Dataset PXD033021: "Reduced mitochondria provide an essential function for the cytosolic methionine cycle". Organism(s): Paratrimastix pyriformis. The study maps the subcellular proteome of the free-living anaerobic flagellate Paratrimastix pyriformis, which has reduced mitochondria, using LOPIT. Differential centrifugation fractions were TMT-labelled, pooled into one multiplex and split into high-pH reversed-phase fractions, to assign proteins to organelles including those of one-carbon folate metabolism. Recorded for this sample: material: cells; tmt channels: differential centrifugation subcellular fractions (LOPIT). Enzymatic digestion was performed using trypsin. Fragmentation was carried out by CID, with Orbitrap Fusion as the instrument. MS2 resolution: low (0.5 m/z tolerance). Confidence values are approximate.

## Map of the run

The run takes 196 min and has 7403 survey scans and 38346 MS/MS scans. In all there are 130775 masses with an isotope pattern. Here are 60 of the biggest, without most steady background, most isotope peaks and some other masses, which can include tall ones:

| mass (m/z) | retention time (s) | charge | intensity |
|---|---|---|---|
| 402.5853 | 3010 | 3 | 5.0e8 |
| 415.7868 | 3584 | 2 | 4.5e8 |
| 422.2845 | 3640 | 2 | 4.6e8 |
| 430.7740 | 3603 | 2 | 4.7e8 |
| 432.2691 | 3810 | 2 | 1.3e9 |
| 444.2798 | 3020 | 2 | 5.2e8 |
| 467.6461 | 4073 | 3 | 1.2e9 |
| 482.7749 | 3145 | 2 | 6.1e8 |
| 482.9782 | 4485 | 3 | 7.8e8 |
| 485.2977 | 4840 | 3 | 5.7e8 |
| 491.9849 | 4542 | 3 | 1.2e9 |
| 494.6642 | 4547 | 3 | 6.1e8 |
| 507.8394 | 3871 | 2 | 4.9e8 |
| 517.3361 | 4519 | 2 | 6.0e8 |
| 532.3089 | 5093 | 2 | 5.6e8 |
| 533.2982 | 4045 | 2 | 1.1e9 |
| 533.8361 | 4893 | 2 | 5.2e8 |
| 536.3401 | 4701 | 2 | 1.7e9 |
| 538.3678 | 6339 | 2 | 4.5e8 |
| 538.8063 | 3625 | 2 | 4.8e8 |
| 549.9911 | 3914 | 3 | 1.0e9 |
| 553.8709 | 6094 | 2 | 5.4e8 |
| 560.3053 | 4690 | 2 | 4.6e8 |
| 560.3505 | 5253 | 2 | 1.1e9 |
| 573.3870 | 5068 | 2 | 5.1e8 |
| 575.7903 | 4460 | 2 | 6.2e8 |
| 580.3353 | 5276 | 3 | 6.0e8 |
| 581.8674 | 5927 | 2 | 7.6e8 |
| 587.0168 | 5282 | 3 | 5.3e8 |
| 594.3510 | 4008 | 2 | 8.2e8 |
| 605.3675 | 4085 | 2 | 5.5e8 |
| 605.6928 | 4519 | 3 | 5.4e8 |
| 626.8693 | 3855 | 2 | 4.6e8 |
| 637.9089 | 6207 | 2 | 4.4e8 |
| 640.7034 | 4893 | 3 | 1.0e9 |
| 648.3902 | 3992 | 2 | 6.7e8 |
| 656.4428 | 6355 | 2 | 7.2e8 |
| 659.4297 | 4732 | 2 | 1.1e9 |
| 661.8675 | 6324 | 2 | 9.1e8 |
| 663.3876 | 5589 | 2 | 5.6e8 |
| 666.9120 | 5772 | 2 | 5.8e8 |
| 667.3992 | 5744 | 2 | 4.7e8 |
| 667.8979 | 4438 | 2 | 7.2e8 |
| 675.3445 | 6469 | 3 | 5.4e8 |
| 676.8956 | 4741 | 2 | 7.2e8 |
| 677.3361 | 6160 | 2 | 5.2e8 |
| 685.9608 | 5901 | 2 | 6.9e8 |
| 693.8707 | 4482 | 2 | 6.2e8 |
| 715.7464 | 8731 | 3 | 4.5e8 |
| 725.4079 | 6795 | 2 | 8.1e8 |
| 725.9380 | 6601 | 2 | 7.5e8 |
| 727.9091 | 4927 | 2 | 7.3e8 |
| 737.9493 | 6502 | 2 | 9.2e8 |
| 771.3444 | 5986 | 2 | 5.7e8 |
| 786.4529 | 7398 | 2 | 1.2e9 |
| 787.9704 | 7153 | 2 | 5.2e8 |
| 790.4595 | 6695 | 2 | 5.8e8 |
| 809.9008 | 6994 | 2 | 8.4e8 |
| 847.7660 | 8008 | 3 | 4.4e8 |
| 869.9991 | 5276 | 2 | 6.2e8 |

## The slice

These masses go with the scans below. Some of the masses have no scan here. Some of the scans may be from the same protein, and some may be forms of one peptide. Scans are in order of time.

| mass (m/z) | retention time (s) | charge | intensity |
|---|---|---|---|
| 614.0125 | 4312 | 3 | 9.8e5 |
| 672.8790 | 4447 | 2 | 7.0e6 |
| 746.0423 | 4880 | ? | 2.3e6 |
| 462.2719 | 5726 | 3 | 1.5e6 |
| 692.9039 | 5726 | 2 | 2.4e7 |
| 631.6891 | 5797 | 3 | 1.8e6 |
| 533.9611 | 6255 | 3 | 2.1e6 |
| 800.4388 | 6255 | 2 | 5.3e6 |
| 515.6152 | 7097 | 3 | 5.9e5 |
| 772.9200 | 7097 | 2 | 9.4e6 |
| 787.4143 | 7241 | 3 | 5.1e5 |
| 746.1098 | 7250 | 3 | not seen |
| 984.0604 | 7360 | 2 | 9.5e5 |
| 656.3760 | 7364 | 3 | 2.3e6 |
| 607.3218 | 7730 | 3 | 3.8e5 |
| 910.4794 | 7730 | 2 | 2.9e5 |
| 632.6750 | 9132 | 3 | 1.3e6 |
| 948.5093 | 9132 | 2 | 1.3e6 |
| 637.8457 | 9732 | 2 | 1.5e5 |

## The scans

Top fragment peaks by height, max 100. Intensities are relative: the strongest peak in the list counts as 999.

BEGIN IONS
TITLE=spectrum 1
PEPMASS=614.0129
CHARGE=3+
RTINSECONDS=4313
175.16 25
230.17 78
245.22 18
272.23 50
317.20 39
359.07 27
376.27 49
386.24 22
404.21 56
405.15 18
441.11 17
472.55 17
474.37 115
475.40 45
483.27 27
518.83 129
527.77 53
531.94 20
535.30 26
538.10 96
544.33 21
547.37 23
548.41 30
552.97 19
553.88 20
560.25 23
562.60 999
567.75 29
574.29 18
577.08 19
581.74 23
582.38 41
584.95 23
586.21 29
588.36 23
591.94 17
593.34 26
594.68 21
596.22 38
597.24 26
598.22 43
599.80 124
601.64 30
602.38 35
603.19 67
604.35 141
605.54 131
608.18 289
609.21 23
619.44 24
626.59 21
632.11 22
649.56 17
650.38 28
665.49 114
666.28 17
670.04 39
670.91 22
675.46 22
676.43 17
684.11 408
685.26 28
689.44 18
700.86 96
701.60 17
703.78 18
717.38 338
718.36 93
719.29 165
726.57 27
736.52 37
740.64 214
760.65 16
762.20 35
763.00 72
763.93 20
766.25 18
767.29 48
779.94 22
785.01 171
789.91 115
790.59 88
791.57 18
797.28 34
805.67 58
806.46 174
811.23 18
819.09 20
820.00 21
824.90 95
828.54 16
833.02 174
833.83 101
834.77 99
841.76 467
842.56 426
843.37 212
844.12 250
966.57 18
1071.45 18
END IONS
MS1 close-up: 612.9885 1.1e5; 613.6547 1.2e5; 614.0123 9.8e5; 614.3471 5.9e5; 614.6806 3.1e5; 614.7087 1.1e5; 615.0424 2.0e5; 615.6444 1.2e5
Possible identities:
1) [+229.1629]-SSPTDK[+229.1629]YELVSR (0.99)
From: Ion-transporting P-type ATPase (PAPYR_761, A0ABQ8UUE7)
Peak annotations: {"y1": 175.16, "y4": 474.37, "y7 2+": 562.60, "y10 2+": 719.29, "b1": 317.20, "b2": 404.21, "b4": 602.38, "b5": 717.38, "b6 2+": 538.10, "b7 2+": 619.44, "b8 2+": 684.11, "b9 2+": 740.64, "b10 2+": 789.91, "b2-H2O": 386.24, "b3-H2O": 483.27, "a2": 376.27, "b11-NH3 2+ or b11-H2O 2+": 824.90, "precursor-H2O 3+": 608.18, "b2 iso1": 405.15, "y4 iso1": 475.40, "b5 iso1": 718.36}

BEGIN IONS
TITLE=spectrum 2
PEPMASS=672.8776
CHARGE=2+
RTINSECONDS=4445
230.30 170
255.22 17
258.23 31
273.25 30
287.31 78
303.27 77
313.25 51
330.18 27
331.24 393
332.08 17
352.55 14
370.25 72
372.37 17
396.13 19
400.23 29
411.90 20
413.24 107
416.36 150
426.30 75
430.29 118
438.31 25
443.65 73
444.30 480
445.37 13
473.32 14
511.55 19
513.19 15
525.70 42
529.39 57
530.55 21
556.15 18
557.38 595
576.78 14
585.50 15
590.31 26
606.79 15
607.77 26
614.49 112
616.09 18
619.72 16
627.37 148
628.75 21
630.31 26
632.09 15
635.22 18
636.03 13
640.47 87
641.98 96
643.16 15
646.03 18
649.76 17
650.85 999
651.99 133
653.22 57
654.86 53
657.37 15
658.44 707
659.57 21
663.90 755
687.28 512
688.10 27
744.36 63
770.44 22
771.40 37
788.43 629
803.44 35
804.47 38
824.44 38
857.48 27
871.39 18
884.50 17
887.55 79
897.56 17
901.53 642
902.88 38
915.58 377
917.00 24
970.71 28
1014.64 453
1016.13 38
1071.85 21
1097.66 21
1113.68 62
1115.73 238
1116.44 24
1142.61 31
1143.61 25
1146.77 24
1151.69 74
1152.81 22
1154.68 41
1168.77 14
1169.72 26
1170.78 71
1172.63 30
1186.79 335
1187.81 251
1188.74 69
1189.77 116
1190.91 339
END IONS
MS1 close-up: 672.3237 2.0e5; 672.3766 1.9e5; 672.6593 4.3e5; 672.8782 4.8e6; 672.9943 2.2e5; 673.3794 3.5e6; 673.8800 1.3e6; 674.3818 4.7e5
Possible identities:
1) [+229.1629]-TIITPC[+57.0215]PTGR (0.99)
From: Ion-transporting P-type ATPase (PAPYR_761, A0ABQ8UUE7)
Peak annotations: {"y4": 430.29, "y5": 590.31, "y6": 687.28, "y7": 788.43, "y8": 901.53, "y9": 1014.64, "b1": 331.24, "b2": 444.30, "b3": 557.38, "b4": 658.44, "b6": 915.58, "b8": 1113.68, "b9": 1170.78, "y4-NH3": 413.24, "y7-H2O": 770.44, "y7-NH3": 771.40, "b2-H2O": 426.30, "b4-H2O": 640.47, "a1": 303.27, "a2": 416.36, "a3": 529.39, "a6": 887.55, "precursor-H2O 2+": 663.90, "b2 iso1": 445.37, "b4 iso1": 659.57, "y6 iso1": 688.10}

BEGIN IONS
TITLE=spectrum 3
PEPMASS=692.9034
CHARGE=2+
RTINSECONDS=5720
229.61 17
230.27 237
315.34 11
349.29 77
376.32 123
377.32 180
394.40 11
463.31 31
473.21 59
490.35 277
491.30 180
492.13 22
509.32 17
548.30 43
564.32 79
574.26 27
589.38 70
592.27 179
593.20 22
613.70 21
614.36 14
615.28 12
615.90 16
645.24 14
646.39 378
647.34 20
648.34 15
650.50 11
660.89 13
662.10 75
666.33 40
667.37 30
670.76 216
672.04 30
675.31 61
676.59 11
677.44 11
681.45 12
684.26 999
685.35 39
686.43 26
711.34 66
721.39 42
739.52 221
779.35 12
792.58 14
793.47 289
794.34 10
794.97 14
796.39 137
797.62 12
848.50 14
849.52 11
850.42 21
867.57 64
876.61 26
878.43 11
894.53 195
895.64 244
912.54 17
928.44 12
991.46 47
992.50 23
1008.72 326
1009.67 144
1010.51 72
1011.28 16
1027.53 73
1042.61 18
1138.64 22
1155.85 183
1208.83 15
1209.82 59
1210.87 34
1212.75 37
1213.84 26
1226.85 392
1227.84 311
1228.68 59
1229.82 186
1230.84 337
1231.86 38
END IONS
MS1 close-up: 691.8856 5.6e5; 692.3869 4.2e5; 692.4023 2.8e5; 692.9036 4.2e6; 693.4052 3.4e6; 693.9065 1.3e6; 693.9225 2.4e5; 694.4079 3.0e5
Possible identities:
1) [+229.1629]-FNTFGVNK[+229.1629] (0.99)
From: Ion-transporting P-type ATPase (PAPYR_761, A0ABQ8UUE7)
Peak annotations: {"y1": 376.32, "y2": 490.35, "y3": 589.38, "y4": 646.39, "y5": 793.47, "y6": 894.53, "y7": 1008.72, "b1": 377.32, "b3": 592.27, "b4": 739.52, "b5": 796.39, "b6": 895.64, "y6-H2O": 876.61, "b3-H2O": 574.26, "b4-H2O": 721.39, "a1": 349.29, "a2": 463.31, "a3": 564.32, "a4": 711.34, "a6": 867.57, "precursor-H2O 2+": 684.26, "b3 iso1": 593.20, "y4 iso1": 647.34, "y5 iso1": 794.34}

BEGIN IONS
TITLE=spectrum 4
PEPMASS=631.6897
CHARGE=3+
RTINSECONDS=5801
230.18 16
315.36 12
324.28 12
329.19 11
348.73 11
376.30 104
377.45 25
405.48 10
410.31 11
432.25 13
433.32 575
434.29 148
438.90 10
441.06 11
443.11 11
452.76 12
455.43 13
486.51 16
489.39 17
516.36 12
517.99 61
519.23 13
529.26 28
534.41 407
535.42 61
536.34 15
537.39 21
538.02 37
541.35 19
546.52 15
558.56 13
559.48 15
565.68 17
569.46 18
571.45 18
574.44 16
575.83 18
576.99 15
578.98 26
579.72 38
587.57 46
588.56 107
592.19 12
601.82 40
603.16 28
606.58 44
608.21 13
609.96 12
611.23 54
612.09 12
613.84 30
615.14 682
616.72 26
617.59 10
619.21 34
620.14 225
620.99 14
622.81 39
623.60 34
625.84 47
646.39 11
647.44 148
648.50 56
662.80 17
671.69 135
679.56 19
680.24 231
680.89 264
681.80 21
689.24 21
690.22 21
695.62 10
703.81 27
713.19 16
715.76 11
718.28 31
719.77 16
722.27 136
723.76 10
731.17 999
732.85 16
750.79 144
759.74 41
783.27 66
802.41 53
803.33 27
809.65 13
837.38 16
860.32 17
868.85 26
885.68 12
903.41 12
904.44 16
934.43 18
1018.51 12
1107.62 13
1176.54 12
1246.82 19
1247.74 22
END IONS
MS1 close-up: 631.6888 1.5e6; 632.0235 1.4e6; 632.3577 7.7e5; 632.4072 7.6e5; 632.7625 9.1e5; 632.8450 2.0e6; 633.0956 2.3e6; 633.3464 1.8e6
Possible identities:
1) [+229.1629]-EC[+57.0215]GILTNGTAITGK[+229.1629] (0.99)
From: Ion-transporting P-type ATPase (PAPYR_761, A0ABQ8UUE7)
Peak annotations: {"y1": 376.30, "y2": 433.32, "y3": 534.41, "y4": 647.44, "y10 2+": 603.16, "b4": 689.24, "b5": 802.41, "b9 2+": 588.56, "b11 2+": 680.24, "b12 2+": 731.17, "y9-H2O 2+": 537.39, "b10-H2O 2+": 615.14, "b11-H2O 2+": 671.69, "b12-H2O 2+ or b12-NH3 2+": 722.27, "b13-H2O 2+ or b13-NH3 2+": 750.79, "y1 iso1": 377.45, "y2 iso1": 434.29, "y3 iso1": 535.42, "y4 iso1": 648.50, "b5 iso1": 803.33}

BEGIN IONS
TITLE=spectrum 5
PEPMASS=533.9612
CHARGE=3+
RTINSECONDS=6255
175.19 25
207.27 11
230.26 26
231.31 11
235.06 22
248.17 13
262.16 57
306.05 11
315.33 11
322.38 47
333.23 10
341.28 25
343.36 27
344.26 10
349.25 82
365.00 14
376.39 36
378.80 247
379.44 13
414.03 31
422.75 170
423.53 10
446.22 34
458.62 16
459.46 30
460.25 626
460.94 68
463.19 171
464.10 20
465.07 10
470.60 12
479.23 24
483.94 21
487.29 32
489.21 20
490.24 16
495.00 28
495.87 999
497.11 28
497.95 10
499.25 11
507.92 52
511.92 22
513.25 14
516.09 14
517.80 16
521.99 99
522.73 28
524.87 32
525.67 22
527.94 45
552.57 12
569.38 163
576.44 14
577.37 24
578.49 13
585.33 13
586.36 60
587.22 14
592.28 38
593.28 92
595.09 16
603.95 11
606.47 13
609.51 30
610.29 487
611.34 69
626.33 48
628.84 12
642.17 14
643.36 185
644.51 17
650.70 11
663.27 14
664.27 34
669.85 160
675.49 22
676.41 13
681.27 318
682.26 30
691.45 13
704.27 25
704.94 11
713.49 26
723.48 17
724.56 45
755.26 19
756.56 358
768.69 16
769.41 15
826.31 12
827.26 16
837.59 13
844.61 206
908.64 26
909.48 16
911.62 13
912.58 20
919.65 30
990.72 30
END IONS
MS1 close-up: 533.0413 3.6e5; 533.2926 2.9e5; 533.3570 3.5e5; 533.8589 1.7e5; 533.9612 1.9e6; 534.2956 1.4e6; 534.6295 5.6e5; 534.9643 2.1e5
Possible identities:
1) [+229.1629]-SAVVGLYAFNSSR (0.99)
From: Ion-transporting P-type ATPase (PAPYR_761, A0ABQ8UUE7)
Peak annotations: {"y2": 262.16, "y3": 349.25, "y4": 463.19, "y5": 610.29, "y6": 681.27, "y6 2+": 341.28, "y7 2+": 422.75, "y8 2+": 479.23, "y9 2+": 507.92, "b3": 487.29, "b4": 586.36, "b5": 643.36, "b6": 756.56, "b6 2+": 378.80, "b7": 919.65, "b7 2+": 460.25, "b8": 990.72, "b8 2+": 495.87, "b9 2+": 569.38, "b11 2+": 669.85, "b12 2+": 713.49, "y4-NH3": 446.22, "y5-H2O": 592.28, "y5-NH3": 593.28, "y6-NH3": 664.27, "y4 iso1": 464.10, "b4 iso1": 587.22, "y5 iso1": 611.34, "b5 iso1": 644.51, "y6 iso1": 682.26}

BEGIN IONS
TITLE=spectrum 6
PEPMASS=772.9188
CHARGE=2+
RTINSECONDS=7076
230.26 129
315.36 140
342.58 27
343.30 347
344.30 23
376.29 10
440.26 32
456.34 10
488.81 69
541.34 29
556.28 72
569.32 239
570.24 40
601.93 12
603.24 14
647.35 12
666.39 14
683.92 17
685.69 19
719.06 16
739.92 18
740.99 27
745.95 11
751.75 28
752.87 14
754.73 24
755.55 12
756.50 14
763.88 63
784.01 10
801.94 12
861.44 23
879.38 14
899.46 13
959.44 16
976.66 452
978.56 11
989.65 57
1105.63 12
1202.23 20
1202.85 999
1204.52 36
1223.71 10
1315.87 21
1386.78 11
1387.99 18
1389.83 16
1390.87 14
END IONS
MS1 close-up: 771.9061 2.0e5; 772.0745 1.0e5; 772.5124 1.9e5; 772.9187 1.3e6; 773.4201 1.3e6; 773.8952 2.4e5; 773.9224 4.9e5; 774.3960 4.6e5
Possible identities:
1) [+229.1629]-IPEPPPESFFR (0.99)
From: Ion-transporting P-type ATPase (PAPYR_761, A0ABQ8UUE7)
Peak annotations: {"y4": 556.28, "y8": 976.66, "y8 2+": 488.81, "y10": 1202.85, "b1": 343.30, "b3": 569.32, "b7": 989.65, "y7-H2O": 861.44, "a1": 315.36, "a3": 541.34, "precursor-H2O 2+": 763.88, "b3 iso1": 570.24}

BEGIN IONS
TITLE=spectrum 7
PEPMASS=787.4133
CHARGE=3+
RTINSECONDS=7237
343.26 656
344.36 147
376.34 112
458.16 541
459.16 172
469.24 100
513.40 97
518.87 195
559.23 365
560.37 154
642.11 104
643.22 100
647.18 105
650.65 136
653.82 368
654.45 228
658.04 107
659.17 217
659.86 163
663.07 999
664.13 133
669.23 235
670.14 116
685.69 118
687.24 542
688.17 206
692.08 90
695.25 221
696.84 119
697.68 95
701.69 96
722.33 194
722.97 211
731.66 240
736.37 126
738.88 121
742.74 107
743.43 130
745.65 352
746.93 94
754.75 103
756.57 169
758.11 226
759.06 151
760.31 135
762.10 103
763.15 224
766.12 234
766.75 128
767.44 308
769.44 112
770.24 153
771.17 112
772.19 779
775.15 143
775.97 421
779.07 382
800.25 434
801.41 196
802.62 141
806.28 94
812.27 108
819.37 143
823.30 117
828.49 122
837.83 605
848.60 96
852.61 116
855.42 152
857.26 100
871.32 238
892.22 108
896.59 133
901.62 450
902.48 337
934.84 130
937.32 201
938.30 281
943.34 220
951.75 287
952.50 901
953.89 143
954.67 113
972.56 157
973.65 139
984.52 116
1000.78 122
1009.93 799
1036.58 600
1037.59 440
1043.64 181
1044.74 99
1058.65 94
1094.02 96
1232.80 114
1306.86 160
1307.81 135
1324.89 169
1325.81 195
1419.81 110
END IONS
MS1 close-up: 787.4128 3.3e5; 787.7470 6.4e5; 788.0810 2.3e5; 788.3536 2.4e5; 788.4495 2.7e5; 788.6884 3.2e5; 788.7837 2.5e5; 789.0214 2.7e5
Possible identities:
1) DHEAVASLGGVPAIATALQTDPAR (0.99)
From: Ion-transporting P-type ATPase (PAPYR_761, A0ABQ8UUE7)
Peak annotations: {"y3": 343.26, "y4": 458.16, "y5": 559.23, "y6": 687.24, "y7": 800.25, "y8": 871.32, "y9": 972.56, "y10": 1043.64, "y13 2+": 663.07, "y16 2+": 769.44, "b8": 823.30, "b10": 937.32, "b10 2+": 469.24, "b11": 1036.58, "b11 2+": 518.87, "b16 2+": 745.65, "b18 2+": 837.83, "b19 2+": 901.62, "b21 2+": 1009.93, "y6-H2O": 669.23, "y4 iso1": 459.16, "y5 iso1": 560.37, "y6-H2O iso1": 670.14, "y6 iso1": 688.17, "y7 iso1": 801.41, "b11 iso1": 1037.59, "y10 iso1": 1044.74}

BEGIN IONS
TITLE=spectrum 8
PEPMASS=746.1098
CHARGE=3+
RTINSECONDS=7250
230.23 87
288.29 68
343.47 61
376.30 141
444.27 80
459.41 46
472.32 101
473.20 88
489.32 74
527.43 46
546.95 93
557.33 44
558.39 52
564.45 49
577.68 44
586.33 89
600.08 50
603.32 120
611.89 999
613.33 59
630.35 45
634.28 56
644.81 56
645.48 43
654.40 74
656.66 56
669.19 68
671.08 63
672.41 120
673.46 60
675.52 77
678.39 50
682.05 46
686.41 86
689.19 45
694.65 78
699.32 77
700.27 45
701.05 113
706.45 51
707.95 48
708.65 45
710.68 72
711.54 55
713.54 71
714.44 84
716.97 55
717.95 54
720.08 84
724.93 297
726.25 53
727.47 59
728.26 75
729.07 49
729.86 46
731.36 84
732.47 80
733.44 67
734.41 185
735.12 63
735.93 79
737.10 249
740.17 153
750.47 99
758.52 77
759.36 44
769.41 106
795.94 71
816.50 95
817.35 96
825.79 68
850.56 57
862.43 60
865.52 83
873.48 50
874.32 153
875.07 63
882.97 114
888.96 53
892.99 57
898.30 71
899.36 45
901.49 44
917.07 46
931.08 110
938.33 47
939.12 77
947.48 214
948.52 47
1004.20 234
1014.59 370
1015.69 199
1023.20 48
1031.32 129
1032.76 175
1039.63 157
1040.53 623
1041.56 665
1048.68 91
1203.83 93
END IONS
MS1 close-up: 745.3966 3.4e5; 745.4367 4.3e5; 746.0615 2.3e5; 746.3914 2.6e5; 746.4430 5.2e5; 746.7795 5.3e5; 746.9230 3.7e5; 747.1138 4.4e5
Possible identities:
1) [+229.1629]-LENLSLDK[+229.1629]DFNLK[+229.1629] (0.99)
From: Calcium/calmodulin-dependent protein kinase type IV (PAPYR_6909, A0ABQ8UE48)
Peak annotations: {"y1": 376.30, "y2": 489.32, "y4": 750.47, "y5": 865.52, "y6 2+": 611.89, "y11 2+": 882.97, "y12 2+": 947.48, "b2": 472.32, "b3": 586.33, "b7": 1014.59, "b8 2+": 686.41, "b12 2+": 931.08, "a2": 444.27, "a3": 558.39, "b5-NH3 or y9 2+": 769.41, "precursor-H2O 3+": 740.17, "b7 iso1": 1015.69}

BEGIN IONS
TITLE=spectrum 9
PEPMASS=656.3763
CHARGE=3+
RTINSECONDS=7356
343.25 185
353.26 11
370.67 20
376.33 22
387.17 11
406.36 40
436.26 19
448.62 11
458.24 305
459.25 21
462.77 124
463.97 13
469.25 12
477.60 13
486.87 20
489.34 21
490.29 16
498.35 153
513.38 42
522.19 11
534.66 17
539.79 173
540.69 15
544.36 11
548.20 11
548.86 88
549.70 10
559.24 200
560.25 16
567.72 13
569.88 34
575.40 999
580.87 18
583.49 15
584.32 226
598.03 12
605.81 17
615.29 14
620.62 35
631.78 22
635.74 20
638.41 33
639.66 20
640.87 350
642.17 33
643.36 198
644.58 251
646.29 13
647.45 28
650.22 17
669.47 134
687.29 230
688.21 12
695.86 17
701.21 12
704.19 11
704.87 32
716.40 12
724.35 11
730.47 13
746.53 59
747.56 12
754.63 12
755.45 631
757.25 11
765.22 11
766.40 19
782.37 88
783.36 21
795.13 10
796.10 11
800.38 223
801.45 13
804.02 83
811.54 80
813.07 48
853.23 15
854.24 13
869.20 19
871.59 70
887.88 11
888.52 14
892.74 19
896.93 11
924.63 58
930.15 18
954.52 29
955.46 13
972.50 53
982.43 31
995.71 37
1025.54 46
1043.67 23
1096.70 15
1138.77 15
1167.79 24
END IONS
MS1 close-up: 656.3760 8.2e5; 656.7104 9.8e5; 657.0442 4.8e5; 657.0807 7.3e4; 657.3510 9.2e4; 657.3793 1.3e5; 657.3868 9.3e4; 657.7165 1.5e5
Against scan 7, the neutral mass is about 393.11 Da lighter. Shared peaks include that scan's y3, y4, y5, y6, y7, y8, y9 and y10. Moved by the same mass, divided by the ion's charge: scan 7's b11 to 643.36 (b5 here), b16 2+ to 548.86 (b10 2+ here), b18 2+ to 640.87 (b12 2+ here), b19 2+ to 704.87 (b13 2+ here), b21 2+ to 813.07 (b15 2+ here).
Possible identities:
1) [+229.1629]-SLGGVPAIATALQTDPAR (0.99)
From: Ion-transporting P-type ATPase (PAPYR_761, A0ABQ8UUE7)
Peak annotations: {"y3": 343.25, "y4": 458.24, "y5": 559.24, "y6": 687.29, "y7": 800.38, "y8": 871.59, "y9": 972.50, "y9 2+": 486.87, "y10": 1043.67, "b5": 643.36, "b7": 811.54, "b8": 924.63, "b8 2+": 462.77, "b9": 995.71, "b9 2+": 498.35, "b10 2+": 548.86, "b11": 1167.79, "b11 2+": 584.32, "b12 2+": 640.87, "b13 2+": 704.87, "b14 2+": 755.45, "b15 2+": 813.07, "y7-H2O": 782.37, "y9-H2O": 954.52, "y10-H2O": 1025.54, "y10-H2O 2+": 513.38, "y11-H2O 2+": 569.88, "b9-H2O 2+": 489.34, "b10-H2O 2+": 539.79, "b11-H2O 2+": 575.40, "b14-H2O 2+": 746.53, "b15-H2O 2+": 804.02, "y5 iso1": 560.25, "y6 iso1": 688.21, "y7 iso1": 801.45, "y9-H2O iso1": 955.46}

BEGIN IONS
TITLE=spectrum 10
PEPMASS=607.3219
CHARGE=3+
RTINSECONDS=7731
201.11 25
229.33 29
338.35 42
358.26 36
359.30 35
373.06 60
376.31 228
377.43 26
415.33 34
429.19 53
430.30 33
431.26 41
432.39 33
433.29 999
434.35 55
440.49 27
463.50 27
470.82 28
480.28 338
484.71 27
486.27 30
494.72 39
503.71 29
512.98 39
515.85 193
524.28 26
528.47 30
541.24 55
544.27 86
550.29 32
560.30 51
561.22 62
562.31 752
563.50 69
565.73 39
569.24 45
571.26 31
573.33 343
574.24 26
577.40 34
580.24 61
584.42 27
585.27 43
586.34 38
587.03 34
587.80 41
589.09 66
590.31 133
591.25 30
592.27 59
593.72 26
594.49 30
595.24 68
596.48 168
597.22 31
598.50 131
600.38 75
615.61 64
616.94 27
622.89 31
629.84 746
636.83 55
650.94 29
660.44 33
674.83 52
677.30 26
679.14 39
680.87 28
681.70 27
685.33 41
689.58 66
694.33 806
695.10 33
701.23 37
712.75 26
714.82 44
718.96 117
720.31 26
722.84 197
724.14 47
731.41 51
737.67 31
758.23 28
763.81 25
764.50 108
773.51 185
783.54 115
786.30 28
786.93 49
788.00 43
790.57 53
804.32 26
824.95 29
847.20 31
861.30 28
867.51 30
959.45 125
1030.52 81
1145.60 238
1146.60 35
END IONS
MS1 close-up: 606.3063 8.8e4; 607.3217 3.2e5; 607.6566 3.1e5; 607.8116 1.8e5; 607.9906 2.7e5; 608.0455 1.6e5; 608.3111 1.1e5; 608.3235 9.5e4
Possible identities:
1) [+229.1629]-EADDLWADIEGK[+229.1629] (0.99)
From: Cilia- and flagella-associated protein 263 (PAPYR_10045, A0ABQ8UE12)
Peak annotations: {"y1": 376.31, "y2": 433.29, "y3": 562.31, "y5": 790.57, "y6 2+": 431.26, "y7 2+": 524.28, "y11 2+": 731.41, "b6": 959.45, "b6 2+": 480.28, "b7": 1030.52, "b8": 1145.60, "b8 2+": 573.33, "b9 2+": 629.84, "b10 2+": 694.33, "y2-H2O": 415.33, "y3-H2O": 544.27, "b5 or y5-NH3": 773.51, "y1 iso1": 377.43, "y2 iso1": 434.35, "y3 iso1": 563.50, "b8 iso1": 1146.60}

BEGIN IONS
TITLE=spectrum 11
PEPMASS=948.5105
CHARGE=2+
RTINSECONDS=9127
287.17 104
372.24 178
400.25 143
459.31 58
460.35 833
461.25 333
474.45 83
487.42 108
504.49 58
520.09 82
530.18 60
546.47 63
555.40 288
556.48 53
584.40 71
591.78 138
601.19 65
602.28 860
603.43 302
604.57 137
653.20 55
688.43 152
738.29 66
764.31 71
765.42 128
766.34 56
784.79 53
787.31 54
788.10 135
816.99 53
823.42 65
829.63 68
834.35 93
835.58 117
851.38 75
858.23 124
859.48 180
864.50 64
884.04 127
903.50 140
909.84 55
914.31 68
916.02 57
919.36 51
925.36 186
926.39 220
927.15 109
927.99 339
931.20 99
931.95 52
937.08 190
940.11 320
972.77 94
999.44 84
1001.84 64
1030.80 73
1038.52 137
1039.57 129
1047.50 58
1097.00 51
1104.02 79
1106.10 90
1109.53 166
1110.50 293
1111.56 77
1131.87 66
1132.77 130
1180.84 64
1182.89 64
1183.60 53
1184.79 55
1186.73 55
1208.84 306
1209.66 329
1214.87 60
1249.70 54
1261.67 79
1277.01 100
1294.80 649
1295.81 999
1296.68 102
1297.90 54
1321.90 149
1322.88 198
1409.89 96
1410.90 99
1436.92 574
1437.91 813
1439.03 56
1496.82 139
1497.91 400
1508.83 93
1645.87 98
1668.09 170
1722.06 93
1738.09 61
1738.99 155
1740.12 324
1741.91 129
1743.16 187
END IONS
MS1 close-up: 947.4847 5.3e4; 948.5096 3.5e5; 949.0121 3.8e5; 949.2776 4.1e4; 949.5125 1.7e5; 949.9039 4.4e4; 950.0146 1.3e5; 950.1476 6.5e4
Possible identities:
1) [+229.1629]-GISDYC[+57.0215]LAVIDALTR (0.99)
From: Uncharacterized protein (PAPYR_3501, A0ABQ8UQY1)
Peak annotations: {"y4": 460.35, "y6": 688.43, "y11": 1294.80, "y12": 1409.89, "y13": 1496.82, "b1": 287.17, "b2": 400.25, "b3": 487.42, "b4": 602.28, "b5": 765.42, "b6": 925.36, "b7": 1038.52, "b8": 1109.53, "b9": 1208.84, "b10": 1321.90, "b11": 1436.92, "b14": 1722.06, "b4-H2O": 584.40, "a3": 459.31, "a2 or y3-NH3": 372.24, "y4 iso1": 461.25, "b4 iso1": 603.43, "b5 iso1": 766.34, "y12 iso1": 1410.90}

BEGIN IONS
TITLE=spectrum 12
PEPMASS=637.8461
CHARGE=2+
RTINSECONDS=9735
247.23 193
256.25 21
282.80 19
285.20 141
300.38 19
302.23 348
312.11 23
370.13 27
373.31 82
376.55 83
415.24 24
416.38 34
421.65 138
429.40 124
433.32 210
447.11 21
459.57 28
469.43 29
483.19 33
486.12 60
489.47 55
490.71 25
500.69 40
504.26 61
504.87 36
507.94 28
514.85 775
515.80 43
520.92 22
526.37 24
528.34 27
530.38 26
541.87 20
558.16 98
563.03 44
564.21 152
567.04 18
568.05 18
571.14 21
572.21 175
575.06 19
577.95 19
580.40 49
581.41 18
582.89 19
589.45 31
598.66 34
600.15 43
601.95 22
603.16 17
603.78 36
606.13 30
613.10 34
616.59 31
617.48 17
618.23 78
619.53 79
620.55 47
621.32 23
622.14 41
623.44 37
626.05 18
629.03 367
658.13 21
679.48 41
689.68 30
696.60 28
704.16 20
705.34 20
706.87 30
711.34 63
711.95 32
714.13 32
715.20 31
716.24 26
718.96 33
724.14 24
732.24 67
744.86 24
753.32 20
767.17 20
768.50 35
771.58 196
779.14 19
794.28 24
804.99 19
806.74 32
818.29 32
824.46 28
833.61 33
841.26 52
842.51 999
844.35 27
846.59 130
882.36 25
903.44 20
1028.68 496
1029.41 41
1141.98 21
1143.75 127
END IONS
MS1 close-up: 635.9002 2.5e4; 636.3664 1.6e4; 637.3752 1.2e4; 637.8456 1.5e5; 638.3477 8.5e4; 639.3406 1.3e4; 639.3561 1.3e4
Possible identities: not identified

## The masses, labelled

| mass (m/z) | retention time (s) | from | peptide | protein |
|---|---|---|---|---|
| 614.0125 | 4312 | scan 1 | [+229.1629]-SSPTDK[+229.1629]YELVSR | Ion-transporting P-type ATPase (A0ABQ8UUE7) |
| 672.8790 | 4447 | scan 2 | [+229.1629]-TIITPC[+57.0215]PTGR | Ion-transporting P-type ATPase (A0ABQ8UUE7) |
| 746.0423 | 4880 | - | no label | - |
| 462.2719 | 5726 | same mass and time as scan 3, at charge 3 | [+229.1629]-FNTFGVNK[+229.1629] | Ion-transporting P-type ATPase (A0ABQ8UUE7) |
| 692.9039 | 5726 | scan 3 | [+229.1629]-FNTFGVNK[+229.1629] | Ion-transporting P-type ATPase (A0ABQ8UUE7) |
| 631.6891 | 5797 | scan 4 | [+229.1629]-EC[+57.0215]GILTNGTAITGK[+229.1629] | Ion-transporting P-type ATPase (A0ABQ8UUE7) |
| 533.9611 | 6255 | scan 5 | [+229.1629]-SAVVGLYAFNSSR | Ion-transporting P-type ATPase (A0ABQ8UUE7) |
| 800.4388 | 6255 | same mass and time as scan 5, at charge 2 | [+229.1629]-SAVVGLYAFNSSR | Ion-transporting P-type ATPase (A0ABQ8UUE7) |
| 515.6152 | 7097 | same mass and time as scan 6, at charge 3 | [+229.1629]-IPEPPPESFFR | Ion-transporting P-type ATPase (A0ABQ8UUE7) |
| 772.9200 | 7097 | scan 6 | [+229.1629]-IPEPPPESFFR | Ion-transporting P-type ATPase (A0ABQ8UUE7) |
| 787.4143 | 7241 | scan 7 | DHEAVASLGGVPAIATALQTDPAR | Ion-transporting P-type ATPase (A0ABQ8UUE7) |
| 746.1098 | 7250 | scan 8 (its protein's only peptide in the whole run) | [+229.1629]-LENLSLDK[+229.1629]DFNLK[+229.1629] | Calcium/calmodulin-dependent protein kinase type IV (A0ABQ8UE48) (rests on one peptide) |
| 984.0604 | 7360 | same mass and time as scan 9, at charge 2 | [+229.1629]-SLGGVPAIATALQTDPAR | Ion-transporting P-type ATPase (A0ABQ8UUE7) |
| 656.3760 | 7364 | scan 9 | [+229.1629]-SLGGVPAIATALQTDPAR | Ion-transporting P-type ATPase (A0ABQ8UUE7) |
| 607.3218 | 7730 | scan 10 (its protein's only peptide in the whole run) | [+229.1629]-EADDLWADIEGK[+229.1629] | Cilia- and flagella-associated protein 263 (A0ABQ8UE12) (rests on one peptide) |
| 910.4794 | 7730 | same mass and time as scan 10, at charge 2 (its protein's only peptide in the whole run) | [+229.1629]-EADDLWADIEGK[+229.1629] | Cilia- and flagella-associated protein 263 (A0ABQ8UE12) (rests on one peptide) |
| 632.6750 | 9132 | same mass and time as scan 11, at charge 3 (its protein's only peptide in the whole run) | [+229.1629]-GISDYC[+57.0215]LAVIDALTR | Uncharacterized protein (A0ABQ8UQY1) (rests on one peptide) |
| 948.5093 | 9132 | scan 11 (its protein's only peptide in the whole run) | [+229.1629]-GISDYC[+57.0215]LAVIDALTR | Uncharacterized protein (A0ABQ8UQY1) (rests on one peptide) |
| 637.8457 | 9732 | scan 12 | no label | - |

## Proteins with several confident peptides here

- Scans 1, 2, 3, 4, 5, 6, 7 and 9: 8 peptides of Ion-transporting P-type ATPase (PAPYR_761, A0ABQ8UUE7). These scans cover residues 4-13, 29-52, 66-84, 469-481, 642-655 and 679-690 of its 1045 residues.